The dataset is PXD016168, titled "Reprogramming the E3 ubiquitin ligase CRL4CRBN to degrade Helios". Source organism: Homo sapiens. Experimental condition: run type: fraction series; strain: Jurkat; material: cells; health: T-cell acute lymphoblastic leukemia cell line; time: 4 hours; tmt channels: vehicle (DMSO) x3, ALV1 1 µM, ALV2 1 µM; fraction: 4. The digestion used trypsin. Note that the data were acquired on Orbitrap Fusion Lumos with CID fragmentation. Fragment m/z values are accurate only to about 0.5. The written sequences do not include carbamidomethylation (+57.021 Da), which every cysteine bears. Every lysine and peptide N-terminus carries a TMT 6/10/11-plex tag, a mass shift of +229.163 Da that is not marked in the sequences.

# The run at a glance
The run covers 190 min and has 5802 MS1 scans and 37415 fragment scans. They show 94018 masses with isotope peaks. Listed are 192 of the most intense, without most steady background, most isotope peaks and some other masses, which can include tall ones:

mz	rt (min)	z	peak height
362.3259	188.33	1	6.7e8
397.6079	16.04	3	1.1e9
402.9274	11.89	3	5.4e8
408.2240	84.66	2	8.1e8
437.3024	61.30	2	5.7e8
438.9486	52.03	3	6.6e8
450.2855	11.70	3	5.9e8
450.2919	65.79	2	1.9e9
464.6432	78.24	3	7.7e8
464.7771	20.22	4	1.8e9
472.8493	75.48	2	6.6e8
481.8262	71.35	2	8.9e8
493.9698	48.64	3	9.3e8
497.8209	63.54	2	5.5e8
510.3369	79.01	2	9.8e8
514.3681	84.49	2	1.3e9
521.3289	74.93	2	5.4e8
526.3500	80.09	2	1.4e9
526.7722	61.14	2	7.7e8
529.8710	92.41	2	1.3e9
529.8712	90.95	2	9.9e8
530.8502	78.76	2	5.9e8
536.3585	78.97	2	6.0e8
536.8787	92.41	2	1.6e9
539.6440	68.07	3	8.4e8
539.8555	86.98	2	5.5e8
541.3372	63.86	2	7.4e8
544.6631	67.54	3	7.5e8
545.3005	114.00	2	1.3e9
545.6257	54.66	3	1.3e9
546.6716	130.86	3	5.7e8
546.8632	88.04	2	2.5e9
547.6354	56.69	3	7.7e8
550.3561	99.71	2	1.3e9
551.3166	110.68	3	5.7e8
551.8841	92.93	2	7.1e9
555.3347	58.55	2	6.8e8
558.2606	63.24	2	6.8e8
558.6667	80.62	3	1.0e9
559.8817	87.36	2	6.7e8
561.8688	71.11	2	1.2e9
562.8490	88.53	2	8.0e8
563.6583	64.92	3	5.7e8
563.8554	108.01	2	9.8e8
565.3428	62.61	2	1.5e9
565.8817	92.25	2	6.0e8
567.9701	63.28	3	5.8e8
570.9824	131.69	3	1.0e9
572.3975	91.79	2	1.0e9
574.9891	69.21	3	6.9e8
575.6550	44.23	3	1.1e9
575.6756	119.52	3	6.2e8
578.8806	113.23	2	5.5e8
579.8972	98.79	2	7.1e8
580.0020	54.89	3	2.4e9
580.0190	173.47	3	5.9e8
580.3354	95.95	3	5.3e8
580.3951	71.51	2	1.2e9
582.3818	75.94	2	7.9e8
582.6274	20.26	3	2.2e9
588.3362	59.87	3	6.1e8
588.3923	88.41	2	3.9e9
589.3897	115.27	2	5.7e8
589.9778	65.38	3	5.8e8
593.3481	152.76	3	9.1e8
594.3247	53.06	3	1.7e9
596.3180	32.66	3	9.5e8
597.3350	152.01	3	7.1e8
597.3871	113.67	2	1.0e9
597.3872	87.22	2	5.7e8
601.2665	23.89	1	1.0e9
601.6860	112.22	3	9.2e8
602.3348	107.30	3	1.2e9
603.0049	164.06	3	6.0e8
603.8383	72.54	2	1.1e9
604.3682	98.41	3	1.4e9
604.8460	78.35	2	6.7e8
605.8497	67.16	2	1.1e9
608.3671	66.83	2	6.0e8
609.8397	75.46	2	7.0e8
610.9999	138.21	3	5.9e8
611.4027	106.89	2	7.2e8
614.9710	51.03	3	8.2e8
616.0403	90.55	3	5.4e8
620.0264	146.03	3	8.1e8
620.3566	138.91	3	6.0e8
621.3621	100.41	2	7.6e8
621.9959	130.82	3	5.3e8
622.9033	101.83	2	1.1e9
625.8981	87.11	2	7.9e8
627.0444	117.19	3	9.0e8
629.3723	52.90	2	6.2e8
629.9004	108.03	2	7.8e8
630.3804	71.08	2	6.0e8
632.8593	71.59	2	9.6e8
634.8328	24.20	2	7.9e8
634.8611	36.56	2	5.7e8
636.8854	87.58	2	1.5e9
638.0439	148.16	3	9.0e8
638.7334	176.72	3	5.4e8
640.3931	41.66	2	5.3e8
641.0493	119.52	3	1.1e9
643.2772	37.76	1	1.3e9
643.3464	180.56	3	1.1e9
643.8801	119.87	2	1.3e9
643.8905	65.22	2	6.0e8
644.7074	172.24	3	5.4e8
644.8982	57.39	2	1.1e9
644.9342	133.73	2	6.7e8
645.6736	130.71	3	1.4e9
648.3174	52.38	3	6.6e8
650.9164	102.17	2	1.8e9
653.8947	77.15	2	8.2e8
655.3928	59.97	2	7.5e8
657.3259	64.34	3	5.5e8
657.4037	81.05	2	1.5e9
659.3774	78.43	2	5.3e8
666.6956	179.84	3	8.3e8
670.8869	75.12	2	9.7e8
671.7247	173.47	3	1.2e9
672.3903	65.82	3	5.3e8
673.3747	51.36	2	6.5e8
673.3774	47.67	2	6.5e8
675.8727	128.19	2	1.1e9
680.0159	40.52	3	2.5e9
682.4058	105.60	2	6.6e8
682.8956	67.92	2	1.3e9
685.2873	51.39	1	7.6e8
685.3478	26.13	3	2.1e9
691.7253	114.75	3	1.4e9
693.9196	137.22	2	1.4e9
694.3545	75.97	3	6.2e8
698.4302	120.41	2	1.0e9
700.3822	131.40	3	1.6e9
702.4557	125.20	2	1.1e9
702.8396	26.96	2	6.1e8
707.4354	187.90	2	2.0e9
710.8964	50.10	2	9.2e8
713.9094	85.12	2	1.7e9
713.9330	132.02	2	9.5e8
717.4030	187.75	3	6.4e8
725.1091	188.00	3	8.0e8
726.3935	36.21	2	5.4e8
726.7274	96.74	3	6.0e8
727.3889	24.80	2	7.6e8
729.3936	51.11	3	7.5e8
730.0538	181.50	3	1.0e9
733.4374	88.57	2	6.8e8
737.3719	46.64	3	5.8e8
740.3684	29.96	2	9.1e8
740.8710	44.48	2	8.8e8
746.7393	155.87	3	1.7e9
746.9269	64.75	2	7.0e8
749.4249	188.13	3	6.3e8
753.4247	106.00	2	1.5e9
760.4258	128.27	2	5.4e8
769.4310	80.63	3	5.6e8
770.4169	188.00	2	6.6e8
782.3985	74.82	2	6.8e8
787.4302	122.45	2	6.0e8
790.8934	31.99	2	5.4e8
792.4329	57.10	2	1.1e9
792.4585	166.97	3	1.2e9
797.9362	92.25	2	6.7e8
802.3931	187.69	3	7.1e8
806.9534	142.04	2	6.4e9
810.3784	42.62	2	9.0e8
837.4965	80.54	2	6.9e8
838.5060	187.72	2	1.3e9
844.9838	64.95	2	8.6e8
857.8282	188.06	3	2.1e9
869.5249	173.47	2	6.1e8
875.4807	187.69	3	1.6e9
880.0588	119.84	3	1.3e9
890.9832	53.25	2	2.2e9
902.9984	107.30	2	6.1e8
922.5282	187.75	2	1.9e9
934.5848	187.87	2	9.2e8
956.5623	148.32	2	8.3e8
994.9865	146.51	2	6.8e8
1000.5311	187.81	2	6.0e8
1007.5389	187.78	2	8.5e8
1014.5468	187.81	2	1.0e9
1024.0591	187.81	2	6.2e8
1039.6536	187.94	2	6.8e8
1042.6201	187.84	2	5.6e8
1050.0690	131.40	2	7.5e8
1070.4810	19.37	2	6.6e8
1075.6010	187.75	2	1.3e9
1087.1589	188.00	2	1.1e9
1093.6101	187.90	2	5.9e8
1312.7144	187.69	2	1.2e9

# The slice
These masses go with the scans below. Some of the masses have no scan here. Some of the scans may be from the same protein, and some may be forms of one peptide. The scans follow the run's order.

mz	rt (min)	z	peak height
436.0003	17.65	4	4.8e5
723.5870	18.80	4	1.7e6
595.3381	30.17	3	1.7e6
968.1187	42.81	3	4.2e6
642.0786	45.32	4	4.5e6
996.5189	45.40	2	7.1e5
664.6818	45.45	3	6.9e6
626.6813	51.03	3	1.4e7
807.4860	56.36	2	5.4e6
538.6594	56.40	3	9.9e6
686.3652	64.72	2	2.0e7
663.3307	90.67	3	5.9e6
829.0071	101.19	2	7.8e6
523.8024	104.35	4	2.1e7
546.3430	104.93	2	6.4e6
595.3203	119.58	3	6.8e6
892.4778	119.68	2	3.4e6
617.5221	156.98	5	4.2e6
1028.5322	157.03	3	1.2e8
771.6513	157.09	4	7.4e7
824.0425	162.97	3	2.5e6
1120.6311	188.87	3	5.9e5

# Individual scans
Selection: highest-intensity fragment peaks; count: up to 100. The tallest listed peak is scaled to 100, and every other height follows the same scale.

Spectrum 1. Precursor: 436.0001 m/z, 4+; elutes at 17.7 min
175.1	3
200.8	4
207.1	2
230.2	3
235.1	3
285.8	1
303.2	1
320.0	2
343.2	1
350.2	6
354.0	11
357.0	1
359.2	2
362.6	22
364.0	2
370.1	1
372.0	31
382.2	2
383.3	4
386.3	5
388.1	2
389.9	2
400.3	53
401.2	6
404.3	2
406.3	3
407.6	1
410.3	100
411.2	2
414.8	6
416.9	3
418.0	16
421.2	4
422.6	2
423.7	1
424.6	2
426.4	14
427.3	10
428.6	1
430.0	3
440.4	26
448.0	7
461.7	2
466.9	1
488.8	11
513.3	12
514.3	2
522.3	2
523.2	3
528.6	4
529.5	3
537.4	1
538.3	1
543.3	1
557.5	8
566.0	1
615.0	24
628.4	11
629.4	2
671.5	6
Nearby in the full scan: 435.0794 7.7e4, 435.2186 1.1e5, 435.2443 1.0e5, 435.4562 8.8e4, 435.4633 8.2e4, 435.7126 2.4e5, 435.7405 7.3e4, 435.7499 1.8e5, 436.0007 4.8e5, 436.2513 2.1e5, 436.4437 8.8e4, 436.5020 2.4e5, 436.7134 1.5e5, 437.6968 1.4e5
Ranking:
- EYKPHDIPQR (0.99)
Source protein: Lysine-specific demethylase 5B (KDM5B, Q9UGL1)
Explained peaks: 175.1 -> y1+, 359.2 -> b1+, 372.0 -> b5+++, 400.3 -> y3+, 401.2 -> y3+ 13C, 410.3 -> b6+++, 440.4 -> b3++, 488.8 -> b4++, 513.3 -> y4+, 514.3 -> y4+ 13C, 522.3 -> b2+, 557.5 -> b5++, 615.0 -> b6++, 628.4 -> y5+, 629.4 -> y5+ 13C, 671.5 -> b7++

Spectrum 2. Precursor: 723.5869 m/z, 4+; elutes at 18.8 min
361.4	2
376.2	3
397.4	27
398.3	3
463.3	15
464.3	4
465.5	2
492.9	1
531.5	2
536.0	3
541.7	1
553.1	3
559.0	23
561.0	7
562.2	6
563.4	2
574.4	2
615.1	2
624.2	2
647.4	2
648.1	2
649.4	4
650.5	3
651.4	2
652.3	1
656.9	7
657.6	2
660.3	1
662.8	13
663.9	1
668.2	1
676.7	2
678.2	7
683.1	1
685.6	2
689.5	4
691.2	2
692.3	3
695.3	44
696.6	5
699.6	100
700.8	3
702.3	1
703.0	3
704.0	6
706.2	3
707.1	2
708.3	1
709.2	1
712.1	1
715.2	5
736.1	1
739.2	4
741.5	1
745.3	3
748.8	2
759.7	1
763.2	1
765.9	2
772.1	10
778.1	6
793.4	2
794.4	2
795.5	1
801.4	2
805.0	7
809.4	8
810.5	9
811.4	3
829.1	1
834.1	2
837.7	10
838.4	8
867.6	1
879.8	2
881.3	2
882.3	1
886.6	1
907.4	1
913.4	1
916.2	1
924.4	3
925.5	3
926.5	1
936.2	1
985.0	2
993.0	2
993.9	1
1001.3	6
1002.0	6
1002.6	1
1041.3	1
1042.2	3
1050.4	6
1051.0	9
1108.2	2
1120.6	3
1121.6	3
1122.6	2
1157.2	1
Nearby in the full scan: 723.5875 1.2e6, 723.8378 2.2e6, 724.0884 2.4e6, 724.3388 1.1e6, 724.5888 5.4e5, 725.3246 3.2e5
Ranking:
- REYDHMNGSRES(+79.97)PVDCSVSK (0.55)
- REYDHMNGS(+79.97)RESPVDCSVSK (0.30)
Same sequence; the site is what is uncertain.
Source protein: Friend leukemia integration 1 transcription factor (FLI1, Q01543)
Explained peaks (first sequence): 376.2 -> y1+, 397.4 -> b4++, 463.3 -> y2+, 464.3 -> y2+ 13C, 649.4 -> y4+, 678.2 -> b3+, 695.3 -> b15+++, 793.4 -> b4+, 809.4 -> y5+, 837.7 -> b12-H3PO4++, 924.4 -> y6+, 1120.6 -> y8+

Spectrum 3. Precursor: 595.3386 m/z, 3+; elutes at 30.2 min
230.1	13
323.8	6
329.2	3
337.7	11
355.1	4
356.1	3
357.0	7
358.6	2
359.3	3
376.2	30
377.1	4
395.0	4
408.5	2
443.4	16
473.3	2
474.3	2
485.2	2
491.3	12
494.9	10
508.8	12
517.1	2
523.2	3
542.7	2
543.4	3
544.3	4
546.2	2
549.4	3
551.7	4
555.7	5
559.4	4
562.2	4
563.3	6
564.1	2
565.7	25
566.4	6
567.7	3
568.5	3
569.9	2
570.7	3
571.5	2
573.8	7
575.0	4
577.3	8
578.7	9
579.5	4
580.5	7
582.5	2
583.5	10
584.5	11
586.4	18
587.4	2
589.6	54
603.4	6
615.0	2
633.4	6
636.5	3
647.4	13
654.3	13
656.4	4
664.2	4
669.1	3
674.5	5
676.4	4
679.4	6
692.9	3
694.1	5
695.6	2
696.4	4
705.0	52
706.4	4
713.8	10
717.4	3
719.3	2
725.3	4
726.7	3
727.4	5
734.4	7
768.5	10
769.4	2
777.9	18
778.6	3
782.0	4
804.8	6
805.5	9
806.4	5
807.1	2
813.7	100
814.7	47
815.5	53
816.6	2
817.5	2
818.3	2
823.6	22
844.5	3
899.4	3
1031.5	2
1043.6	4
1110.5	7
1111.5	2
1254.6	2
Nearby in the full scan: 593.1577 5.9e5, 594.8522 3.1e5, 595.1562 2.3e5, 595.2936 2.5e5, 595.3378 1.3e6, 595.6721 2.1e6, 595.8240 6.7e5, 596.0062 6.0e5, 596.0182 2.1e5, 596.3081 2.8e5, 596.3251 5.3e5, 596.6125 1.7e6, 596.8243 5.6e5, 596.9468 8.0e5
Ranking:
- SKPNMNYDK (0.99)
Source protein: Friend leukemia integration 1 transcription factor (FLI1, Q01543) (or a close relative)
Explained peaks: 337.7 -> b2++, 376.2 -> y1+, 377.1 -> y1+ 13C, 443.4 -> b4++, 491.3 -> y2+, 508.8 -> b5++, 565.7 -> b6++, 589.6 -> precursor-H2O+++, 647.4 -> b7++, 654.3 -> y3+, 674.5 -> b2+, 705.0 -> b8++, 768.5 -> y4+, 769.4 -> y4+ 13C, 899.4 -> y5+, 1110.5 -> y7+, 1111.5 -> y7+ 13C

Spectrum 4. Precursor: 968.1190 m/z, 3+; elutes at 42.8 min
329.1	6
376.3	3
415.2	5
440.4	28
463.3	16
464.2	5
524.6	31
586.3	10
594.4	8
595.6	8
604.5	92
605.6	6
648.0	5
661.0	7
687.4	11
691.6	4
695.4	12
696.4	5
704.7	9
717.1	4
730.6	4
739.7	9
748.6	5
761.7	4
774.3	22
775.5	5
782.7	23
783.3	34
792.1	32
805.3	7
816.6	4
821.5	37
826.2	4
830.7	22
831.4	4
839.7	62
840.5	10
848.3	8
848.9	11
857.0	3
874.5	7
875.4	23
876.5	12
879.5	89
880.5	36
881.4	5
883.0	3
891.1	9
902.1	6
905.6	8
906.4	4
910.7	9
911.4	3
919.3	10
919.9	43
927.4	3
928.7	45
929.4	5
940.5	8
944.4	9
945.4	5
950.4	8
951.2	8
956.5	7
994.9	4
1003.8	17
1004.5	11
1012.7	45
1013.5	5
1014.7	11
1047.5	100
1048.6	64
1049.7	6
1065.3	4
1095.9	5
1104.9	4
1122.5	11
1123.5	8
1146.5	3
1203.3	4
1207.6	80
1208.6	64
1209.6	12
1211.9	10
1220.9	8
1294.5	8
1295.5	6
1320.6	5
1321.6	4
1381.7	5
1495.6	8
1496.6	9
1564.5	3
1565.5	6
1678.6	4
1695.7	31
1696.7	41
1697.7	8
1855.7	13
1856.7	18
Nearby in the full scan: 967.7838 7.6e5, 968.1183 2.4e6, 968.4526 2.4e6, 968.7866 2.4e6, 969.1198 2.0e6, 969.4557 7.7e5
Ranking:
- GGAGNTSTSCGDSNSICPAPSTMSK (0.99)
Source protein: Ribose-5-phosphate isomerase (RPIA, P49247)
Explained peaks: 376.3 -> y1+, 415.2 -> b3+, 440.4 -> y6++, 463.3 -> y2+, 464.2 -> y2+ 13C, 524.6 -> y8++, 586.3 -> b5+, 594.4 -> y3+, 604.5 -> y9++, 661.0 -> y10++, 687.4 -> b6+, 695.4 -> y4+, 696.4 -> y4+ 13C, 774.3 -> b7+, 775.5 -> b7+ 13C, 792.1 -> b15++, 848.3 -> b16++, 875.4 -> b8+, 876.5 -> b8+ 13C, 879.5 -> y6+, 880.5 -> y6+ 13C, 891.1 -> y15++, 919.3 -> b17-H2O++, 928.7 -> b17++, 944.4 -> b9-H2O+, 950.4 -> y7+, 1012.7 -> b19++, 1014.7 -> y17++, 1047.5 -> y8+, 1048.6 -> y8+ 13C, 1122.5 -> b10+, 1123.5 -> b10+ 13C, 1207.6 -> y9+, 1208.6 -> y9+ 13C, 1220.9 -> b23++, 1294.5 -> b12+, 1295.5 -> b12+ 13C, 1320.6 -> y10+, 1321.6 -> y10+ 13C, 1381.7 -> b13+, 1495.6 -> b14+, 1695.7 -> b16+, 1855.7 -> b17+, 1856.7 -> b17+ 13C

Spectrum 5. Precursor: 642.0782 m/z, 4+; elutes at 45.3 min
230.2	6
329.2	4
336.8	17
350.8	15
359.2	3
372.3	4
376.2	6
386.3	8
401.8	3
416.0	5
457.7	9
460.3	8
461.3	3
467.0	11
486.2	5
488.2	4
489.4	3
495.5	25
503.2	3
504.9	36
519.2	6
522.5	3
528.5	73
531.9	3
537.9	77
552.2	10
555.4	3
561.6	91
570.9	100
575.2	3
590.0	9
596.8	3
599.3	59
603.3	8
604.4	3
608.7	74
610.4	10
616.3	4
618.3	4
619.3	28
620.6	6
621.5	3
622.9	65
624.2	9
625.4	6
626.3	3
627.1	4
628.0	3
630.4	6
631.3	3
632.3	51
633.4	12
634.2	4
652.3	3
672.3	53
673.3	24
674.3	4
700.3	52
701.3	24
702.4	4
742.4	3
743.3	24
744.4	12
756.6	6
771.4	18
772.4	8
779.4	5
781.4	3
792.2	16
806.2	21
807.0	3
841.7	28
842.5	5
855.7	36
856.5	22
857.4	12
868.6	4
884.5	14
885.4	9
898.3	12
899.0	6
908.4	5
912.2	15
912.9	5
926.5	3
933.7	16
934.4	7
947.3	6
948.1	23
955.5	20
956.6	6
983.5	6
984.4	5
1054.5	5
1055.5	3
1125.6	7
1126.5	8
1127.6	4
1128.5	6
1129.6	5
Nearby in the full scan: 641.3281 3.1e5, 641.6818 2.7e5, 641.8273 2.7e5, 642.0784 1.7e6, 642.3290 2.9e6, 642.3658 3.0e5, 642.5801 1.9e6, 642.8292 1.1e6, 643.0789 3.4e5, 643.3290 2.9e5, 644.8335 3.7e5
Ranking:
- S(+27.99)GYHQSASEHGLVVIAPDTSPR (0.40)
- SGYHQS(+27.99)ASEHGLVVIAPDTSPR (0.25)
- SGYHQSAS(+27.99)EHGLVVIAPDTSPR (0.20)
Same sequence; the site is what is uncertain.
Source protein: S-formylglutathione hydrolase (ESD, P10768)
Explained peaks (first sequence): 336.8 -> y6++, 359.2 -> y3+, 460.3 -> y4+, 461.3 -> y4+ 13C, 467.0 -> b11+++, 504.9 -> b12+++, 537.9 -> b13+++, 570.9 -> b14+++, 575.2 -> y5+, 608.7 -> b15+++, 632.3 -> b16+++, 672.3 -> y6+, 673.3 -> y6+ 13C, 743.3 -> y7+, 744.4 -> y7+ 13C, 806.2 -> b13++, 855.7 -> b14++, 856.5 -> y8+, 857.4 -> y8+ 13C, 868.6 -> y17++, 912.2 -> b15++, 955.5 -> y9+, 956.6 -> y9+ 13C, 1054.5 -> y10+, 1055.5 -> y10+ 13C

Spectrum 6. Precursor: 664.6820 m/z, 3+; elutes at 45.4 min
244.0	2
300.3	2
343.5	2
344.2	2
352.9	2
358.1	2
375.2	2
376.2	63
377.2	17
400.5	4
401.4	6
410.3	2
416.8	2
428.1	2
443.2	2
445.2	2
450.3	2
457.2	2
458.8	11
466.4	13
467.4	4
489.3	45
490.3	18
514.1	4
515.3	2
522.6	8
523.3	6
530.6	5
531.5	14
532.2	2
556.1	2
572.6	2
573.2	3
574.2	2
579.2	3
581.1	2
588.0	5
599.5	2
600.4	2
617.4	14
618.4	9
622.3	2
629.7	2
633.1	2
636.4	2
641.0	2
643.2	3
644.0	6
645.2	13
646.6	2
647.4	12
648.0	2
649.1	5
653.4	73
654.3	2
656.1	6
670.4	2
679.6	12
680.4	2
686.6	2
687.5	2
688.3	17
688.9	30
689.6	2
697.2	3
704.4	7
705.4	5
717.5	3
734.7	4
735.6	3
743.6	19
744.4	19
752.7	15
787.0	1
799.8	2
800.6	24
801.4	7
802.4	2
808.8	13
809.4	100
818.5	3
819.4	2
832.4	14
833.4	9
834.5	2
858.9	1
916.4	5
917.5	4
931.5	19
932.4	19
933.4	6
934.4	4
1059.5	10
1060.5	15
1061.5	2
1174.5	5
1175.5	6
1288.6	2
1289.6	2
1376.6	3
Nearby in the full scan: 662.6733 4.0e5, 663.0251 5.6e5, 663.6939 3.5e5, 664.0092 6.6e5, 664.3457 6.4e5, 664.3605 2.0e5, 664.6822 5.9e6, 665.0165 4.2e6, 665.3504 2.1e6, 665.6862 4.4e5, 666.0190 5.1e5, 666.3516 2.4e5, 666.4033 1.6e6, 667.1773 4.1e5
Ranking:
- GIDSDDVQDNSQLK (0.99)
Source protein: ATPase family AAA domain-containing protein 5 (ATAD5, Q96QE3)
Explained peaks: 376.2 -> y1+, 377.2 -> y1+ 13C, 466.4 -> b7++, 489.3 -> y2+, 490.3 -> y2+ 13C, 531.5 -> y7++, 588.0 -> b9++, 600.4 -> y3-NH3+, 617.4 -> y3+, 645.2 -> b10++, 688.3 -> b11++, 704.4 -> y4+, 717.5 -> b5+, 752.7 -> b12++, 808.8 -> b13++, 818.5 -> y5+, 832.4 -> b6+, 833.4 -> b6+ 13C, 931.5 -> b7+, 1059.5 -> b8+, 1174.5 -> b9+, 1288.6 -> b10+

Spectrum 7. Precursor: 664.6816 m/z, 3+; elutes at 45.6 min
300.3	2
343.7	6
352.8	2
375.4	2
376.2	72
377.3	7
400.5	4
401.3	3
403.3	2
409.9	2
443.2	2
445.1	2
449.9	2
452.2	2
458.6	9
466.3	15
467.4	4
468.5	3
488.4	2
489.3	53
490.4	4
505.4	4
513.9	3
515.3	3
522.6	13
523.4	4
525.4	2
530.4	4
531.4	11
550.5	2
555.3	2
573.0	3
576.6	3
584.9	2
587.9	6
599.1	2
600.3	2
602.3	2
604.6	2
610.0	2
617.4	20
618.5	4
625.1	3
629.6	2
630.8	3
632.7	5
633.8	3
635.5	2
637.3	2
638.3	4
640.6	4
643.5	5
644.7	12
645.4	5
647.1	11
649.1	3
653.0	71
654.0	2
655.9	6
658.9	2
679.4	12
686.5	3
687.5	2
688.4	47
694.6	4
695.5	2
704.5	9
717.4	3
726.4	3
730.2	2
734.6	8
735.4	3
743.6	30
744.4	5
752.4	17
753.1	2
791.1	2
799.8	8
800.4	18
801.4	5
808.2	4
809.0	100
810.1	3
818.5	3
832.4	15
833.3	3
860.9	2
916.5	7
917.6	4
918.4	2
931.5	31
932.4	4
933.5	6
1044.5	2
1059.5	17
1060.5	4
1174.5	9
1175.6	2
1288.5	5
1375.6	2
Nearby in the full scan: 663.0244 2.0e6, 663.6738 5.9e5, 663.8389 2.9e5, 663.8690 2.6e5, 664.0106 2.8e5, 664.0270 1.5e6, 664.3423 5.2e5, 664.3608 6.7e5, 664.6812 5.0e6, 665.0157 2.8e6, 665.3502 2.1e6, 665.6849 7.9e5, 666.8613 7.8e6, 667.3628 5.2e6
The same precursor as scan 6 and at about the same time. Recurring here: that scan's b12++, b13++, y1+, y2+, y3+, y4+, y5+ and y7++.
Ranking:
- GIDSDDVQDNSQLK (0.99)
Source protein: ATPase family AAA domain-containing protein 5 (ATAD5, Q96QE3)
Explained peaks: 376.2 -> y1+, 377.3 -> y1+ 13C, 466.3 -> b7++, 489.3 -> y2+, 490.4 -> y2+ 13C, 515.3 -> b3+, 522.6 -> y7-H2O++ or y7-NH3++, 531.4 -> y7++, 602.3 -> b4+, 617.4 -> y3+, 618.5 -> y3+ 13C, 644.7 -> b10++, 679.4 -> b11-H2O++, 686.5 -> y4-H2O+, 688.4 -> b11++, 704.5 -> y4+, 717.4 -> b5+, 743.6 -> b12-H2O++, 752.4 -> b12++, 799.8 -> b13-H2O++, 800.4 -> y5-H2O+, 801.4 -> y5-H2O+ 13C, 809.0 -> b13++, 818.5 -> y5+, 832.4 -> b6+, 833.3 -> b6+ 13C, 916.5 -> y6-NH3+, 917.6 -> y6-NH3+ 13C, 931.5 -> b7+, 932.4 -> b7+ 13C, 933.5 -> y6+, 1059.5 -> b8+, 1060.5 -> b8+ 13C, 1174.5 -> b9+, 1175.6 -> b9+ 13C, 1288.5 -> b10+, 1375.6 -> b11+

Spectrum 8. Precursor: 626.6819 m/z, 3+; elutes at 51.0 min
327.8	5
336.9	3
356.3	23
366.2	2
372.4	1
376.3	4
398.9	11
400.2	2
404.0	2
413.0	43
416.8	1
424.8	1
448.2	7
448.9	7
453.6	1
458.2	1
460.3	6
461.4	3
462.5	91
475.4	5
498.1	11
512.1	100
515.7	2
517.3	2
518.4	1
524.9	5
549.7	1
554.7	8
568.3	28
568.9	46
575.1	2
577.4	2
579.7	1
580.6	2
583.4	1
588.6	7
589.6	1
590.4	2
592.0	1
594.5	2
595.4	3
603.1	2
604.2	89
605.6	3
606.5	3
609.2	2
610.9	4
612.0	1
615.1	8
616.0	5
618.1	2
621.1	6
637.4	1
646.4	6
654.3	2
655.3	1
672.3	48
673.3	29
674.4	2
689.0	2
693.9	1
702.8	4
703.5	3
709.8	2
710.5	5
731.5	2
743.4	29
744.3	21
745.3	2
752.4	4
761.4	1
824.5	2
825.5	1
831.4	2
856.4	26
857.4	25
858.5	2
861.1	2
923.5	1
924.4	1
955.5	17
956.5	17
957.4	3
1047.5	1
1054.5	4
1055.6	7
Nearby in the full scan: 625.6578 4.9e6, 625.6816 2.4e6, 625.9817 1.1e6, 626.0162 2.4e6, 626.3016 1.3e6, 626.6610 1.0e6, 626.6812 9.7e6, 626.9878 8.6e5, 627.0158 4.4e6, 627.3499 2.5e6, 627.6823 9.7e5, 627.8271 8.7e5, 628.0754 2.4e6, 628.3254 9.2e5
Ranking:
- ASEHGLVVIAPDTSPR (0.99)
Source protein: S-formylglutathione hydrolase (ESD, P10768)
Explained peaks: 356.3 -> b5++, 413.0 -> b6++, 460.3 -> y4+, 462.5 -> b7++, 512.1 -> b8++, 517.3 -> b3+, 568.3 -> b9++, 604.2 -> b10++, 672.3 -> y6+, 743.4 -> y7+, 856.4 -> y8+, 955.5 -> y9+, 1054.5 -> y10+

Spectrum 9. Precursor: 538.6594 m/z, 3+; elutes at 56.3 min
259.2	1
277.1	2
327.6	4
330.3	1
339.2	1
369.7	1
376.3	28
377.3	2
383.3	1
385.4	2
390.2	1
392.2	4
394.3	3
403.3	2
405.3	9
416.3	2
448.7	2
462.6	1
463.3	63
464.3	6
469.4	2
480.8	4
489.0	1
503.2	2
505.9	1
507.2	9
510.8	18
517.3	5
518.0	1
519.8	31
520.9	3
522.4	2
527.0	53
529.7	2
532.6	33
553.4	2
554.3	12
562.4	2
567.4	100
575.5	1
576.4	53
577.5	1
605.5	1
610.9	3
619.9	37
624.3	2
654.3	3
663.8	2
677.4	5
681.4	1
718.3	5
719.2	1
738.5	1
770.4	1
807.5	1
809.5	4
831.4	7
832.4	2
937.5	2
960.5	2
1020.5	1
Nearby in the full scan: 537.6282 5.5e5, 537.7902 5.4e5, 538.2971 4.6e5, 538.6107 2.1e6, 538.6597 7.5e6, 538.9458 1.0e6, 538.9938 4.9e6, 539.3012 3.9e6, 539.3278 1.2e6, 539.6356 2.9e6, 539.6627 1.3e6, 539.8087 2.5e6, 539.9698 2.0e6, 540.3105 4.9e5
Ranking:
- SPPLGGAQTISK (0.99)
Source protein: Friend leukemia integration 1 transcription factor (FLI1, Q01543)
Explained peaks: 376.3 -> y1+, 377.3 -> y1+ 13C, 403.3 -> y5++, 405.3 -> b7++, 463.3 -> y2+, 464.3 -> y2+ 13C, 510.8 -> b9-H2O++, 519.8 -> b9++, 532.6 -> precursor-H2O+++, 567.4 -> b10-H2O++, 576.4 -> y3+, 577.5 -> y3+ 13C, 610.9 -> b11-H2O++, 619.9 -> b11++, 677.4 -> y4+, 809.5 -> b7+, 937.5 -> b8+

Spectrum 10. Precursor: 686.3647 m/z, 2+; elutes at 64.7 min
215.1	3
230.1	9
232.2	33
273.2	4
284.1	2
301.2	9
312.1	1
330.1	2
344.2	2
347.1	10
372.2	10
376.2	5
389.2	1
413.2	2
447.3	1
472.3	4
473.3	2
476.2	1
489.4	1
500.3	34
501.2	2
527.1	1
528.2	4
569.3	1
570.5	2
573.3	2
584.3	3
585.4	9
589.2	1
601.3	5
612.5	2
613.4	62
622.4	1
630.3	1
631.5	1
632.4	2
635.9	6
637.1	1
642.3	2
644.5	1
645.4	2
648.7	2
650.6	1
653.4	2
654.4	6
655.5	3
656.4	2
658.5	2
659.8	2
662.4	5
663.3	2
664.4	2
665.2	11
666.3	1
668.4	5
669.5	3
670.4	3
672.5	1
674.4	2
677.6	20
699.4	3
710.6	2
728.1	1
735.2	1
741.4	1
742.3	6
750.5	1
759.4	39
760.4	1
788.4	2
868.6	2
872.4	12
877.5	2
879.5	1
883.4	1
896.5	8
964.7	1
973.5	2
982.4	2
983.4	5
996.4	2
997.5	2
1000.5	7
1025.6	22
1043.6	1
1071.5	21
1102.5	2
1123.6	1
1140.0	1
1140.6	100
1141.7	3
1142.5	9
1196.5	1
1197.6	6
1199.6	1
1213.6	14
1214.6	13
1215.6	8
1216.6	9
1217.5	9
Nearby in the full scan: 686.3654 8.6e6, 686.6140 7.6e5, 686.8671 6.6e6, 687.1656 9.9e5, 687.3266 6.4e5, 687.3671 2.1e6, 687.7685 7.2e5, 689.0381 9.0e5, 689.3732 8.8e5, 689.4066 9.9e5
Ranking:
- AAQLPWEDGR (0.99)
Source protein: Beta-1,4-galactosyltransferase 7 (B4GALT7, Q9UBV7)
Explained peaks: 215.1 -> y2-NH3+, 232.2 -> y2+, 273.2 -> a1+, 301.2 -> b1+, 330.1 -> y3-NH3+, 344.2 -> a2+, 347.1 -> y3+, 372.2 -> b2+, 472.3 -> a3+, 500.3 -> b3+, 501.2 -> b3+ 13C, 585.4 -> a4+, 613.4 -> b4+, 662.4 -> y5+, 663.3 -> y5+ 13C, 677.6 -> precursor-H2O++, 710.6 -> b5+, 742.3 -> y6-NH3+, 759.4 -> y6+, 760.4 -> y6+ 13C, 868.6 -> a6+, 872.4 -> y7+, 896.5 -> b6+, 983.4 -> y8-NH3+, 1000.5 -> y8+, 1025.6 -> b7+, 1071.5 -> y9+, 1140.6 -> b8+, 1141.7 -> b8+ 13C, 1197.6 -> b9+

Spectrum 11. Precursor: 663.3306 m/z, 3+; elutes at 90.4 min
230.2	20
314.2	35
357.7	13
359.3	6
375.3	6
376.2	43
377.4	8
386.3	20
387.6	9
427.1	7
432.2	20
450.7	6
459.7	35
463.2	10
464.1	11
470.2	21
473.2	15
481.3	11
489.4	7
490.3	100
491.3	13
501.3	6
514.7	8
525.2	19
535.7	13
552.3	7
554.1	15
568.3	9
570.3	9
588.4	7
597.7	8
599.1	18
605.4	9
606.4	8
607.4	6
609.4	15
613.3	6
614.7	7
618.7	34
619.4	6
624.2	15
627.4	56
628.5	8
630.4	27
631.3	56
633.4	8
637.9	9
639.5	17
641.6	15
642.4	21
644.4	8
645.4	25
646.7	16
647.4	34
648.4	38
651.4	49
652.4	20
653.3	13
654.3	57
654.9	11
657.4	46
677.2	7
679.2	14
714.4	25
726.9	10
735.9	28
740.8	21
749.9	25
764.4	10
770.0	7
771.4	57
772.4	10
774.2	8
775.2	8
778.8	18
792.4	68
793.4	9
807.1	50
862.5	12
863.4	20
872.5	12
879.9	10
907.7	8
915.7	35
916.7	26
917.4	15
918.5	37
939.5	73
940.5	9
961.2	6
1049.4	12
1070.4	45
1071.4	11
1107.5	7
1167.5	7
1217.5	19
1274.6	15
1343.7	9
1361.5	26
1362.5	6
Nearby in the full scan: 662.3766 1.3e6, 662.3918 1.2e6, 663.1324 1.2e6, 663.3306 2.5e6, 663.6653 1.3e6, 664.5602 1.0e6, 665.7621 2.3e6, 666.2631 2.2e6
Ranking:
- SDCSLFMFGSHNK (0.99)
Source protein: Ribosome production factor 2 homolog (RPF2, Q9H7B2)
Explained peaks: 314.2 -> y3++, 357.7 -> y4++, 359.3 -> y1-NH3+, 376.2 -> y1+, 377.4 -> y1+ 13C, 386.3 -> y5++, 432.2 -> b2+, 450.7 -> y6-H2O++, 459.7 -> y6++, 470.2 -> b6++, 473.2 -> y2-NH3+, 490.3 -> y2+, 491.3 -> y2+ 13C, 525.2 -> y7++, 535.7 -> b7++, 599.1 -> y8++, 609.4 -> b8++ or y3-H2O+, 627.4 -> y3+, 628.5 -> y3+ 13C, 637.9 -> b9++, 657.4 -> precursor-H2O+++, 679.2 -> b4+, 714.4 -> y4+, 740.8 -> b11-H2O++, 749.9 -> b11++, 764.4 -> a5+, 770.0 -> y11-H2O++, 771.4 -> y5+, 772.4 -> y5+ 13C, 778.8 -> y11++, 792.4 -> b5+, 793.4 -> b5+ 13C, 807.1 -> b12++, 918.5 -> y6+, 939.5 -> b6+, 940.5 -> b6+ 13C, 1049.4 -> y7+, 1070.4 -> b7+, 1071.4 -> b7+ 13C, 1217.5 -> b8+, 1274.6 -> b9+, 1361.5 -> b10+, 1362.5 -> b10+ 13C

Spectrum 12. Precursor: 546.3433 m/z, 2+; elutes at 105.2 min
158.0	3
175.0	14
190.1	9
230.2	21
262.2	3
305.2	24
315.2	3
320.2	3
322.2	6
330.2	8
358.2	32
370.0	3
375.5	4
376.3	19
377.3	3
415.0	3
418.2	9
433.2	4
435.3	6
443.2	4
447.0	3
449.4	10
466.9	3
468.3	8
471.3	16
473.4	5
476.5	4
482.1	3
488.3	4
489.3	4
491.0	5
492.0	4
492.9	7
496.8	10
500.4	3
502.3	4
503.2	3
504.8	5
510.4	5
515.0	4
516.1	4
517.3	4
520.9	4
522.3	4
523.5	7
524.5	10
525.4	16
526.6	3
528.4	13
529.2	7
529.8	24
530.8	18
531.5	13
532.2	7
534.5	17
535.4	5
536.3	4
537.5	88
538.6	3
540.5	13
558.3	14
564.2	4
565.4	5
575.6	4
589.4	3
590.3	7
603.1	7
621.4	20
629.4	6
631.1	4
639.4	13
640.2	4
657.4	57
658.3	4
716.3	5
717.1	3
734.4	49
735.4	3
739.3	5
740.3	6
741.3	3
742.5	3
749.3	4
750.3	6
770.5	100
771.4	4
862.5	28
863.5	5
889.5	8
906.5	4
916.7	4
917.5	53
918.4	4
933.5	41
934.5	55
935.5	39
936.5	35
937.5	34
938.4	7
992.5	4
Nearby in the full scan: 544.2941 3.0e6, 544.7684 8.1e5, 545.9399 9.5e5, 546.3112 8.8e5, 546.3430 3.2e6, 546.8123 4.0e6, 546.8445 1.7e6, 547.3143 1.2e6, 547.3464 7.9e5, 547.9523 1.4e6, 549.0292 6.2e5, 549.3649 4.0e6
Ranking:
- QLSVLFR (0.99)
Source protein: Mediator of RNA polymerase II transcription subunit 30 (MED30, Q96HR3)
Explained peaks: 175.0 -> y1+, 305.2 -> y2-NH3+, 322.2 -> y2+, 330.2 -> a1+, 358.2 -> b1+, 418.2 -> y3-NH3+, 435.3 -> y3+, 443.2 -> a2+, 471.3 -> b2+, 517.3 -> y4-NH3+, 534.5 -> y4+, 535.4 -> y4+ 13C, 537.5 -> precursor-H2O++, 540.5 -> b3-H2O+, 558.3 -> b3+, 621.4 -> y5+, 639.4 -> b4-H2O+, 657.4 -> b4+, 658.3 -> b4+ 13C, 734.4 -> y6+, 735.4 -> y6+ 13C, 770.5 -> b5+, 771.4 -> b5+ 13C, 889.5 -> a6+, 917.5 -> b6+, 918.4 -> b6+ 13C

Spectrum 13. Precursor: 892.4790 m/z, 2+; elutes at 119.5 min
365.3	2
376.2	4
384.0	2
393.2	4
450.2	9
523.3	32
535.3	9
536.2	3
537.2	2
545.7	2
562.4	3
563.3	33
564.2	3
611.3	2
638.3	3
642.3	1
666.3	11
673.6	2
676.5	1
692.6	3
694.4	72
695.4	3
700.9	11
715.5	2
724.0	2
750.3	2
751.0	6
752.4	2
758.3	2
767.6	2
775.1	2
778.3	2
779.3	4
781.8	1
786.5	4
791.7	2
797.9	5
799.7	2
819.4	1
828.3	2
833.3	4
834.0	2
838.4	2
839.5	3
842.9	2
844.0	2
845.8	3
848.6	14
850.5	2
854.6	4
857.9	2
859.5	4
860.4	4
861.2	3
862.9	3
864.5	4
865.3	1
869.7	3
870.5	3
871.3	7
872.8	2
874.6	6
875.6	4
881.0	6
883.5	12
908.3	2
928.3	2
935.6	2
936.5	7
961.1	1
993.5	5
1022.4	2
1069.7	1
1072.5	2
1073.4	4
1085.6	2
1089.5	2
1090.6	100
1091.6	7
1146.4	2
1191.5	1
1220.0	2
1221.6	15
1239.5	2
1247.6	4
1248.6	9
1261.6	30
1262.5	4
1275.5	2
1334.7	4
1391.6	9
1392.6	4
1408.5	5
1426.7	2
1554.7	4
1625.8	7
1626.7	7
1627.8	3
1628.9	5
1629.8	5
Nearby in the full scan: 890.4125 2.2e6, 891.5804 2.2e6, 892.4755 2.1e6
Ranking:
- YGLMPGPSNDFK (0.99)
Source protein: Zinc finger and BTB domain-containing protein 10 (ZBTB10, Q96DT7)
Explained peaks: 376.2 -> y1+, 393.2 -> b1+, 450.2 -> b2+, 523.3 -> y2+, 535.3 -> a3+, 545.7 -> y8++, 563.3 -> b3+, 564.2 -> b3+ 13C, 611.3 -> y9++, 638.3 -> y3+, 666.3 -> a4+, 694.4 -> b4+, 695.4 -> b4+ 13C, 752.4 -> y4+, 839.5 -> y5+, 848.6 -> b6+, 883.5 -> precursor-H2O++, 936.5 -> y6+, 993.5 -> y7+, 1072.5 -> y8-H2O+, 1073.4 -> y8-NH3+, 1090.6 -> y8+, 1091.6 -> y8+ 13C, 1221.6 -> y9+, 1261.6 -> b10+, 1262.5 -> b10+ 13C, 1334.7 -> y10+, 1391.6 -> y11+ or b11-NH3+, 1408.5 -> b11+

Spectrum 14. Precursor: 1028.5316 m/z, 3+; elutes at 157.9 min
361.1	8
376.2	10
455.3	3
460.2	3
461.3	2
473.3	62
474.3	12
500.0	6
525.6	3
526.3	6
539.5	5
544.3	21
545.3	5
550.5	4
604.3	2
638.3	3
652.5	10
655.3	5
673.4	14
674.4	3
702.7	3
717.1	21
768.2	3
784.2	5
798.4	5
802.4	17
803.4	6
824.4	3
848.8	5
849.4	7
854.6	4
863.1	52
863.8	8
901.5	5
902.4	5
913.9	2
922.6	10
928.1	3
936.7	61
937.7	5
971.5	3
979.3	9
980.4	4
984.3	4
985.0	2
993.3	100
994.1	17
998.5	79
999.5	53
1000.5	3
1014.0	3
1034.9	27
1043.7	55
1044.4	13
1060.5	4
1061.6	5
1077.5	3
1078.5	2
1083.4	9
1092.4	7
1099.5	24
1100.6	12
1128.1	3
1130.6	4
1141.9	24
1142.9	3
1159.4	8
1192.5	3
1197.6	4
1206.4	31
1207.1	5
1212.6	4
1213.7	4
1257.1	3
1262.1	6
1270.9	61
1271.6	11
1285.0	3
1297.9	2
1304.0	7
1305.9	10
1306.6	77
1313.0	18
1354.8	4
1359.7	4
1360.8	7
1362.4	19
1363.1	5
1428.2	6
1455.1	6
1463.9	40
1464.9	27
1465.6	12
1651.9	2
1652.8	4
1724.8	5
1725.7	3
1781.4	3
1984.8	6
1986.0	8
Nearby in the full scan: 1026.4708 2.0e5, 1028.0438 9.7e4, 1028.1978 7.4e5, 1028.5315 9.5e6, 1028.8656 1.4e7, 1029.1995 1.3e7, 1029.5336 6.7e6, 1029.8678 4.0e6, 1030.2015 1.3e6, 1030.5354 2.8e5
Ranking:
- MVGSYGPRPEEYEFLTPVEEAPK (0.99)
Source protein: Rho GDP-dissociation inhibitor 2 (ARHGDIB, P52566)
Explained peaks: 361.1 -> b1+, 376.2 -> y1+, 455.3 -> y2-H2O+, 460.2 -> b2+, 473.3 -> y2+, 474.3 -> y2+ 13C, 544.3 -> y3+, 545.3 -> y3+ 13C, 550.5 -> y8++, 604.3 -> b4+, 652.5 -> b10++, 655.3 -> y4-H2O+, 673.4 -> y4+, 674.4 -> y4+ 13C, 717.1 -> b11++, 798.4 -> b12++, 802.4 -> y5+, 803.4 -> y5+ 13C, 824.4 -> b6+, 863.1 -> b13++, 901.5 -> y6+, 936.7 -> b14++, 993.3 -> b15++, 998.5 -> y7+, 999.5 -> y7+ 13C, 1034.9 -> b16-H2O++ or b16-NH3++, 1043.7 -> b16++, 1060.5 -> b8-NH3+, 1077.5 -> b8+, 1083.4 -> b17-NH3++ or b17-H2O++, 1099.5 -> y8+, 1100.6 -> y8+ 13C, 1130.6 -> y17++, 1141.9 -> b18++, 1159.4 -> y18++, 1206.4 -> b19++, 1212.6 -> y9+, 1270.9 -> b20++, 1306.6 -> b21++, 1313.0 -> y21++, 1354.8 -> b22++, 1359.7 -> y10+, 1362.4 -> y22++, 1651.9 -> y12+, 1724.8 -> b13+, 1725.7 -> b13+ 13C

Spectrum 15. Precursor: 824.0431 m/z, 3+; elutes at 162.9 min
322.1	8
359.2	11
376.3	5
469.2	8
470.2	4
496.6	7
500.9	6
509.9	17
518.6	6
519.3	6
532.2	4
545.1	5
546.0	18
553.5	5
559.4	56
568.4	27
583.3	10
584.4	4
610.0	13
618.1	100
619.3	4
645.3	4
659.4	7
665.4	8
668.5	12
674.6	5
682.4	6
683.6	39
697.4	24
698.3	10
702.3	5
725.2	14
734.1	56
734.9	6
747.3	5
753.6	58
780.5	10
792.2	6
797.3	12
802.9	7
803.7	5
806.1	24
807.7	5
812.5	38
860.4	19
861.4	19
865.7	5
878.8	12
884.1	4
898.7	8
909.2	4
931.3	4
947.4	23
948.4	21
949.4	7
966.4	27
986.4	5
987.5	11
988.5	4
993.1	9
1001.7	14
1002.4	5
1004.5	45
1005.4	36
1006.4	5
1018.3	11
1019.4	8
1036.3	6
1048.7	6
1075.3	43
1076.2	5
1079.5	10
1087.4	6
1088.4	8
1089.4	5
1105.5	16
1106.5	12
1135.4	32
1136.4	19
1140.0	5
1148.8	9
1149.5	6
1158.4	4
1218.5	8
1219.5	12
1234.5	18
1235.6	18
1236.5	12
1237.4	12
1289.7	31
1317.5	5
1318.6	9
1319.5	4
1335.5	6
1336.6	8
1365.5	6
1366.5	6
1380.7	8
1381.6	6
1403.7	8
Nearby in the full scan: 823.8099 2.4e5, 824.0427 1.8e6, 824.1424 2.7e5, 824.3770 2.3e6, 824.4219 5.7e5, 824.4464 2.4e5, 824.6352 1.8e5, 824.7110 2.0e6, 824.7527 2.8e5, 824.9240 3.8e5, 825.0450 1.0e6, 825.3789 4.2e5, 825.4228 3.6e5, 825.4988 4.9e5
Ranking:
- CWNGSDSVVMTGSYNNFFR (0.99)
Source protein: Serine/threonine-protein phosphatase 2A 55 kDa regulatory subunit B alpha isoform (PPP2R2A, P63151)
Explained peaks: 322.1 -> y2+, 469.2 -> y3+, 583.3 -> y4+, 584.4 -> y4+ 13C, 618.1 -> b9++, 668.5 -> y11++, 683.6 -> b10++, 697.4 -> y5+, 698.3 -> y5+ 13C, 734.1 -> b11++, 747.3 -> b4+, 753.6 -> b12-H2O++, 806.1 -> b13++, 860.4 -> y6+, 947.4 -> y7+, 986.4 -> y8-H2O+, 987.5 -> y8-NH3+, 988.5 -> y8-NH3+ 13C, 1001.7 -> b16++, 1004.5 -> y8+, 1005.4 -> y8+ 13C, 1018.3 -> b7-H2O+, 1036.3 -> b7+, 1075.3 -> b17++, 1087.4 -> y9-H2O+, 1088.4 -> y9-NH3+, 1089.4 -> y9-NH3+ 13C, 1105.5 -> y9+, 1106.5 -> y9+ 13C, 1135.4 -> b8+, 1136.4 -> b8+ 13C, 1148.8 -> b18++, 1218.5 -> y10-H2O+, 1219.5 -> y10-NH3+, 1234.5 -> b9+, 1317.5 -> y11-H2O+, 1318.6 -> y11-NH3+, 1319.5 -> y11-NH3+ 13C, 1335.5 -> y11+, 1365.5 -> b10+, 1366.5 -> b10+ 13C

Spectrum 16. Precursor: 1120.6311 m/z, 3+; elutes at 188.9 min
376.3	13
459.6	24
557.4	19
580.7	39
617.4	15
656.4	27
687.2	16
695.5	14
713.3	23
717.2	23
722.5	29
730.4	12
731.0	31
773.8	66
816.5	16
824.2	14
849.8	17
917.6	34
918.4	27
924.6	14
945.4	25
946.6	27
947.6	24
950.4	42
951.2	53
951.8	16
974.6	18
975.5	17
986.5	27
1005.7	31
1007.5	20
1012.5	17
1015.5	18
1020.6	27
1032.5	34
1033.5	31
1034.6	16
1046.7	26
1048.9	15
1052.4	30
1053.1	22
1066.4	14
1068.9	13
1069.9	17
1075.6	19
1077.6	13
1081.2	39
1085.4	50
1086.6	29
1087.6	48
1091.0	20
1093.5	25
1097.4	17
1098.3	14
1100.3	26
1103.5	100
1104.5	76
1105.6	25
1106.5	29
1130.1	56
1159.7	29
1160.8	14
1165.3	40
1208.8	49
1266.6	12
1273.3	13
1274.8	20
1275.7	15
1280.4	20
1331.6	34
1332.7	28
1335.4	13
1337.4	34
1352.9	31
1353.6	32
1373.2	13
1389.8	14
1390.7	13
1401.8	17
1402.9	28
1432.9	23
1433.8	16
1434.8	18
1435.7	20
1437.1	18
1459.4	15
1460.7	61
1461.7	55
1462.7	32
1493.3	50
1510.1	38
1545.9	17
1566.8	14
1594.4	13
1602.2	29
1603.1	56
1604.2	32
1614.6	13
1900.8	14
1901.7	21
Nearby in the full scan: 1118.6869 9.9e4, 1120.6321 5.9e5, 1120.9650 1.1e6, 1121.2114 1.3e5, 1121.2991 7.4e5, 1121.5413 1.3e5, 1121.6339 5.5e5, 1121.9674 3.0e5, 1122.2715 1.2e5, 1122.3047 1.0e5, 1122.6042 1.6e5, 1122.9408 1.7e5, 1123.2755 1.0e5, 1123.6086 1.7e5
Ranking:
- LTLVCESAPGPITMDLTGDLEALKK (0.99)
Source protein: Rho GDP-dissociation inhibitor 2 (ARHGDIB, P52566)
Explained peaks: 376.3 -> y1+, 557.4 -> b3+, 656.4 -> b4+, 816.5 -> b5+, 917.6 -> y4+, 945.4 -> b6+, 1032.5 -> b7+, 1046.7 -> y5+, 1052.4 -> y15++, 1075.6 -> a8+, 1103.5 -> b8+, 1104.5 -> b8+ 13C, 1159.7 -> y6+, 1160.8 -> y6+ 13C, 1274.8 -> y7+, 1275.7 -> y7+ 13C, 1331.6 -> y8+, 1332.7 -> y8+ 13C, 1352.9 -> y21++, 1432.9 -> y9+, 1433.8 -> y9+ 13C, 1493.3 -> b24++, 1545.9 -> y10+

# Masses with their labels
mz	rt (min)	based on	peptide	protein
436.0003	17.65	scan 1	EYKPHDIPQR	KDM5B
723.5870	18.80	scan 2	REYDHMNGSRES(+79.97)PVDCSVSK (site uncertain)	FLI1
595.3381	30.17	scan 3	SKPNMNYDK	FLI1 (or a close relative)
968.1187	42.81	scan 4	GGAGNTSTSCGDSNSICPAPSTMSK	RPIA
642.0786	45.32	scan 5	S(+27.99)GYHQSASEHGLVVIAPDTSPR (site uncertain)	ESD
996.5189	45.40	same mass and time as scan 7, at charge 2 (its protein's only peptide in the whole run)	GIDSDDVQDNSQLK	ATAD5 (rests on one peptide)
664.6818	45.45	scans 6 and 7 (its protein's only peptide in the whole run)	GIDSDDVQDNSQLK	ATAD5 (rests on one peptide)
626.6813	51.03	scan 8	ASEHGLVVIAPDTSPR	ESD
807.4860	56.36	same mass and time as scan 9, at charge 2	SPPLGGAQTISK	FLI1
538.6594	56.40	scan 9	SPPLGGAQTISK	FLI1
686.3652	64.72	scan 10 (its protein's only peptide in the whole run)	AAQLPWEDGR	B4GALT7 (rests on one peptide)
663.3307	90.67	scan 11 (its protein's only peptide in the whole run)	SDCSLFMFGSHNK	RPF2 (rests on one peptide)
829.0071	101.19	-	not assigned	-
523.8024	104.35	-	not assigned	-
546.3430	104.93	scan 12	QLSVLFR	MED30
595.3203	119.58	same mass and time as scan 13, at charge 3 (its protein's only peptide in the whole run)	YGLMPGPSNDFK	ZBTB10 (rests on one peptide)
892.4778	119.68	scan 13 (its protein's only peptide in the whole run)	YGLMPGPSNDFK	ZBTB10 (rests on one peptide)
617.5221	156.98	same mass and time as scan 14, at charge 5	MVGSYGPRPEEYEFLTPVEEAPK	ARHGDIB
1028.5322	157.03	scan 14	MVGSYGPRPEEYEFLTPVEEAPK	ARHGDIB
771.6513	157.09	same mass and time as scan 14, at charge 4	MVGSYGPRPEEYEFLTPVEEAPK	ARHGDIB
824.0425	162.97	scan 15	CWNGSDSVVMTGSYNNFFR	PPP2R2A
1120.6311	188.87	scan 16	LTLVCESAPGPITMDLTGDLEALKK	ARHGDIB

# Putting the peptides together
- Scans 2, 3 and 9: 3 peptides of Friend leukemia integration 1 transcription factor (FLI1, Q01543). These scans cover residues 68-87, 241-252 and 326-334 of its 452 residues. 1 of the peptides could also come from a close relative.
- Scans 5 and 8: 2 peptides of S-formylglutathione hydrolase (ESD, P10768). These scans cover residues 65-86 of its 282 residues.
- Scans 14 and 16: 2 peptides of Rho GDP-dissociation inhibitor 2 (ARHGDIB, P52566). These scans cover residues 72-96 and 142-164 of its 201 residues.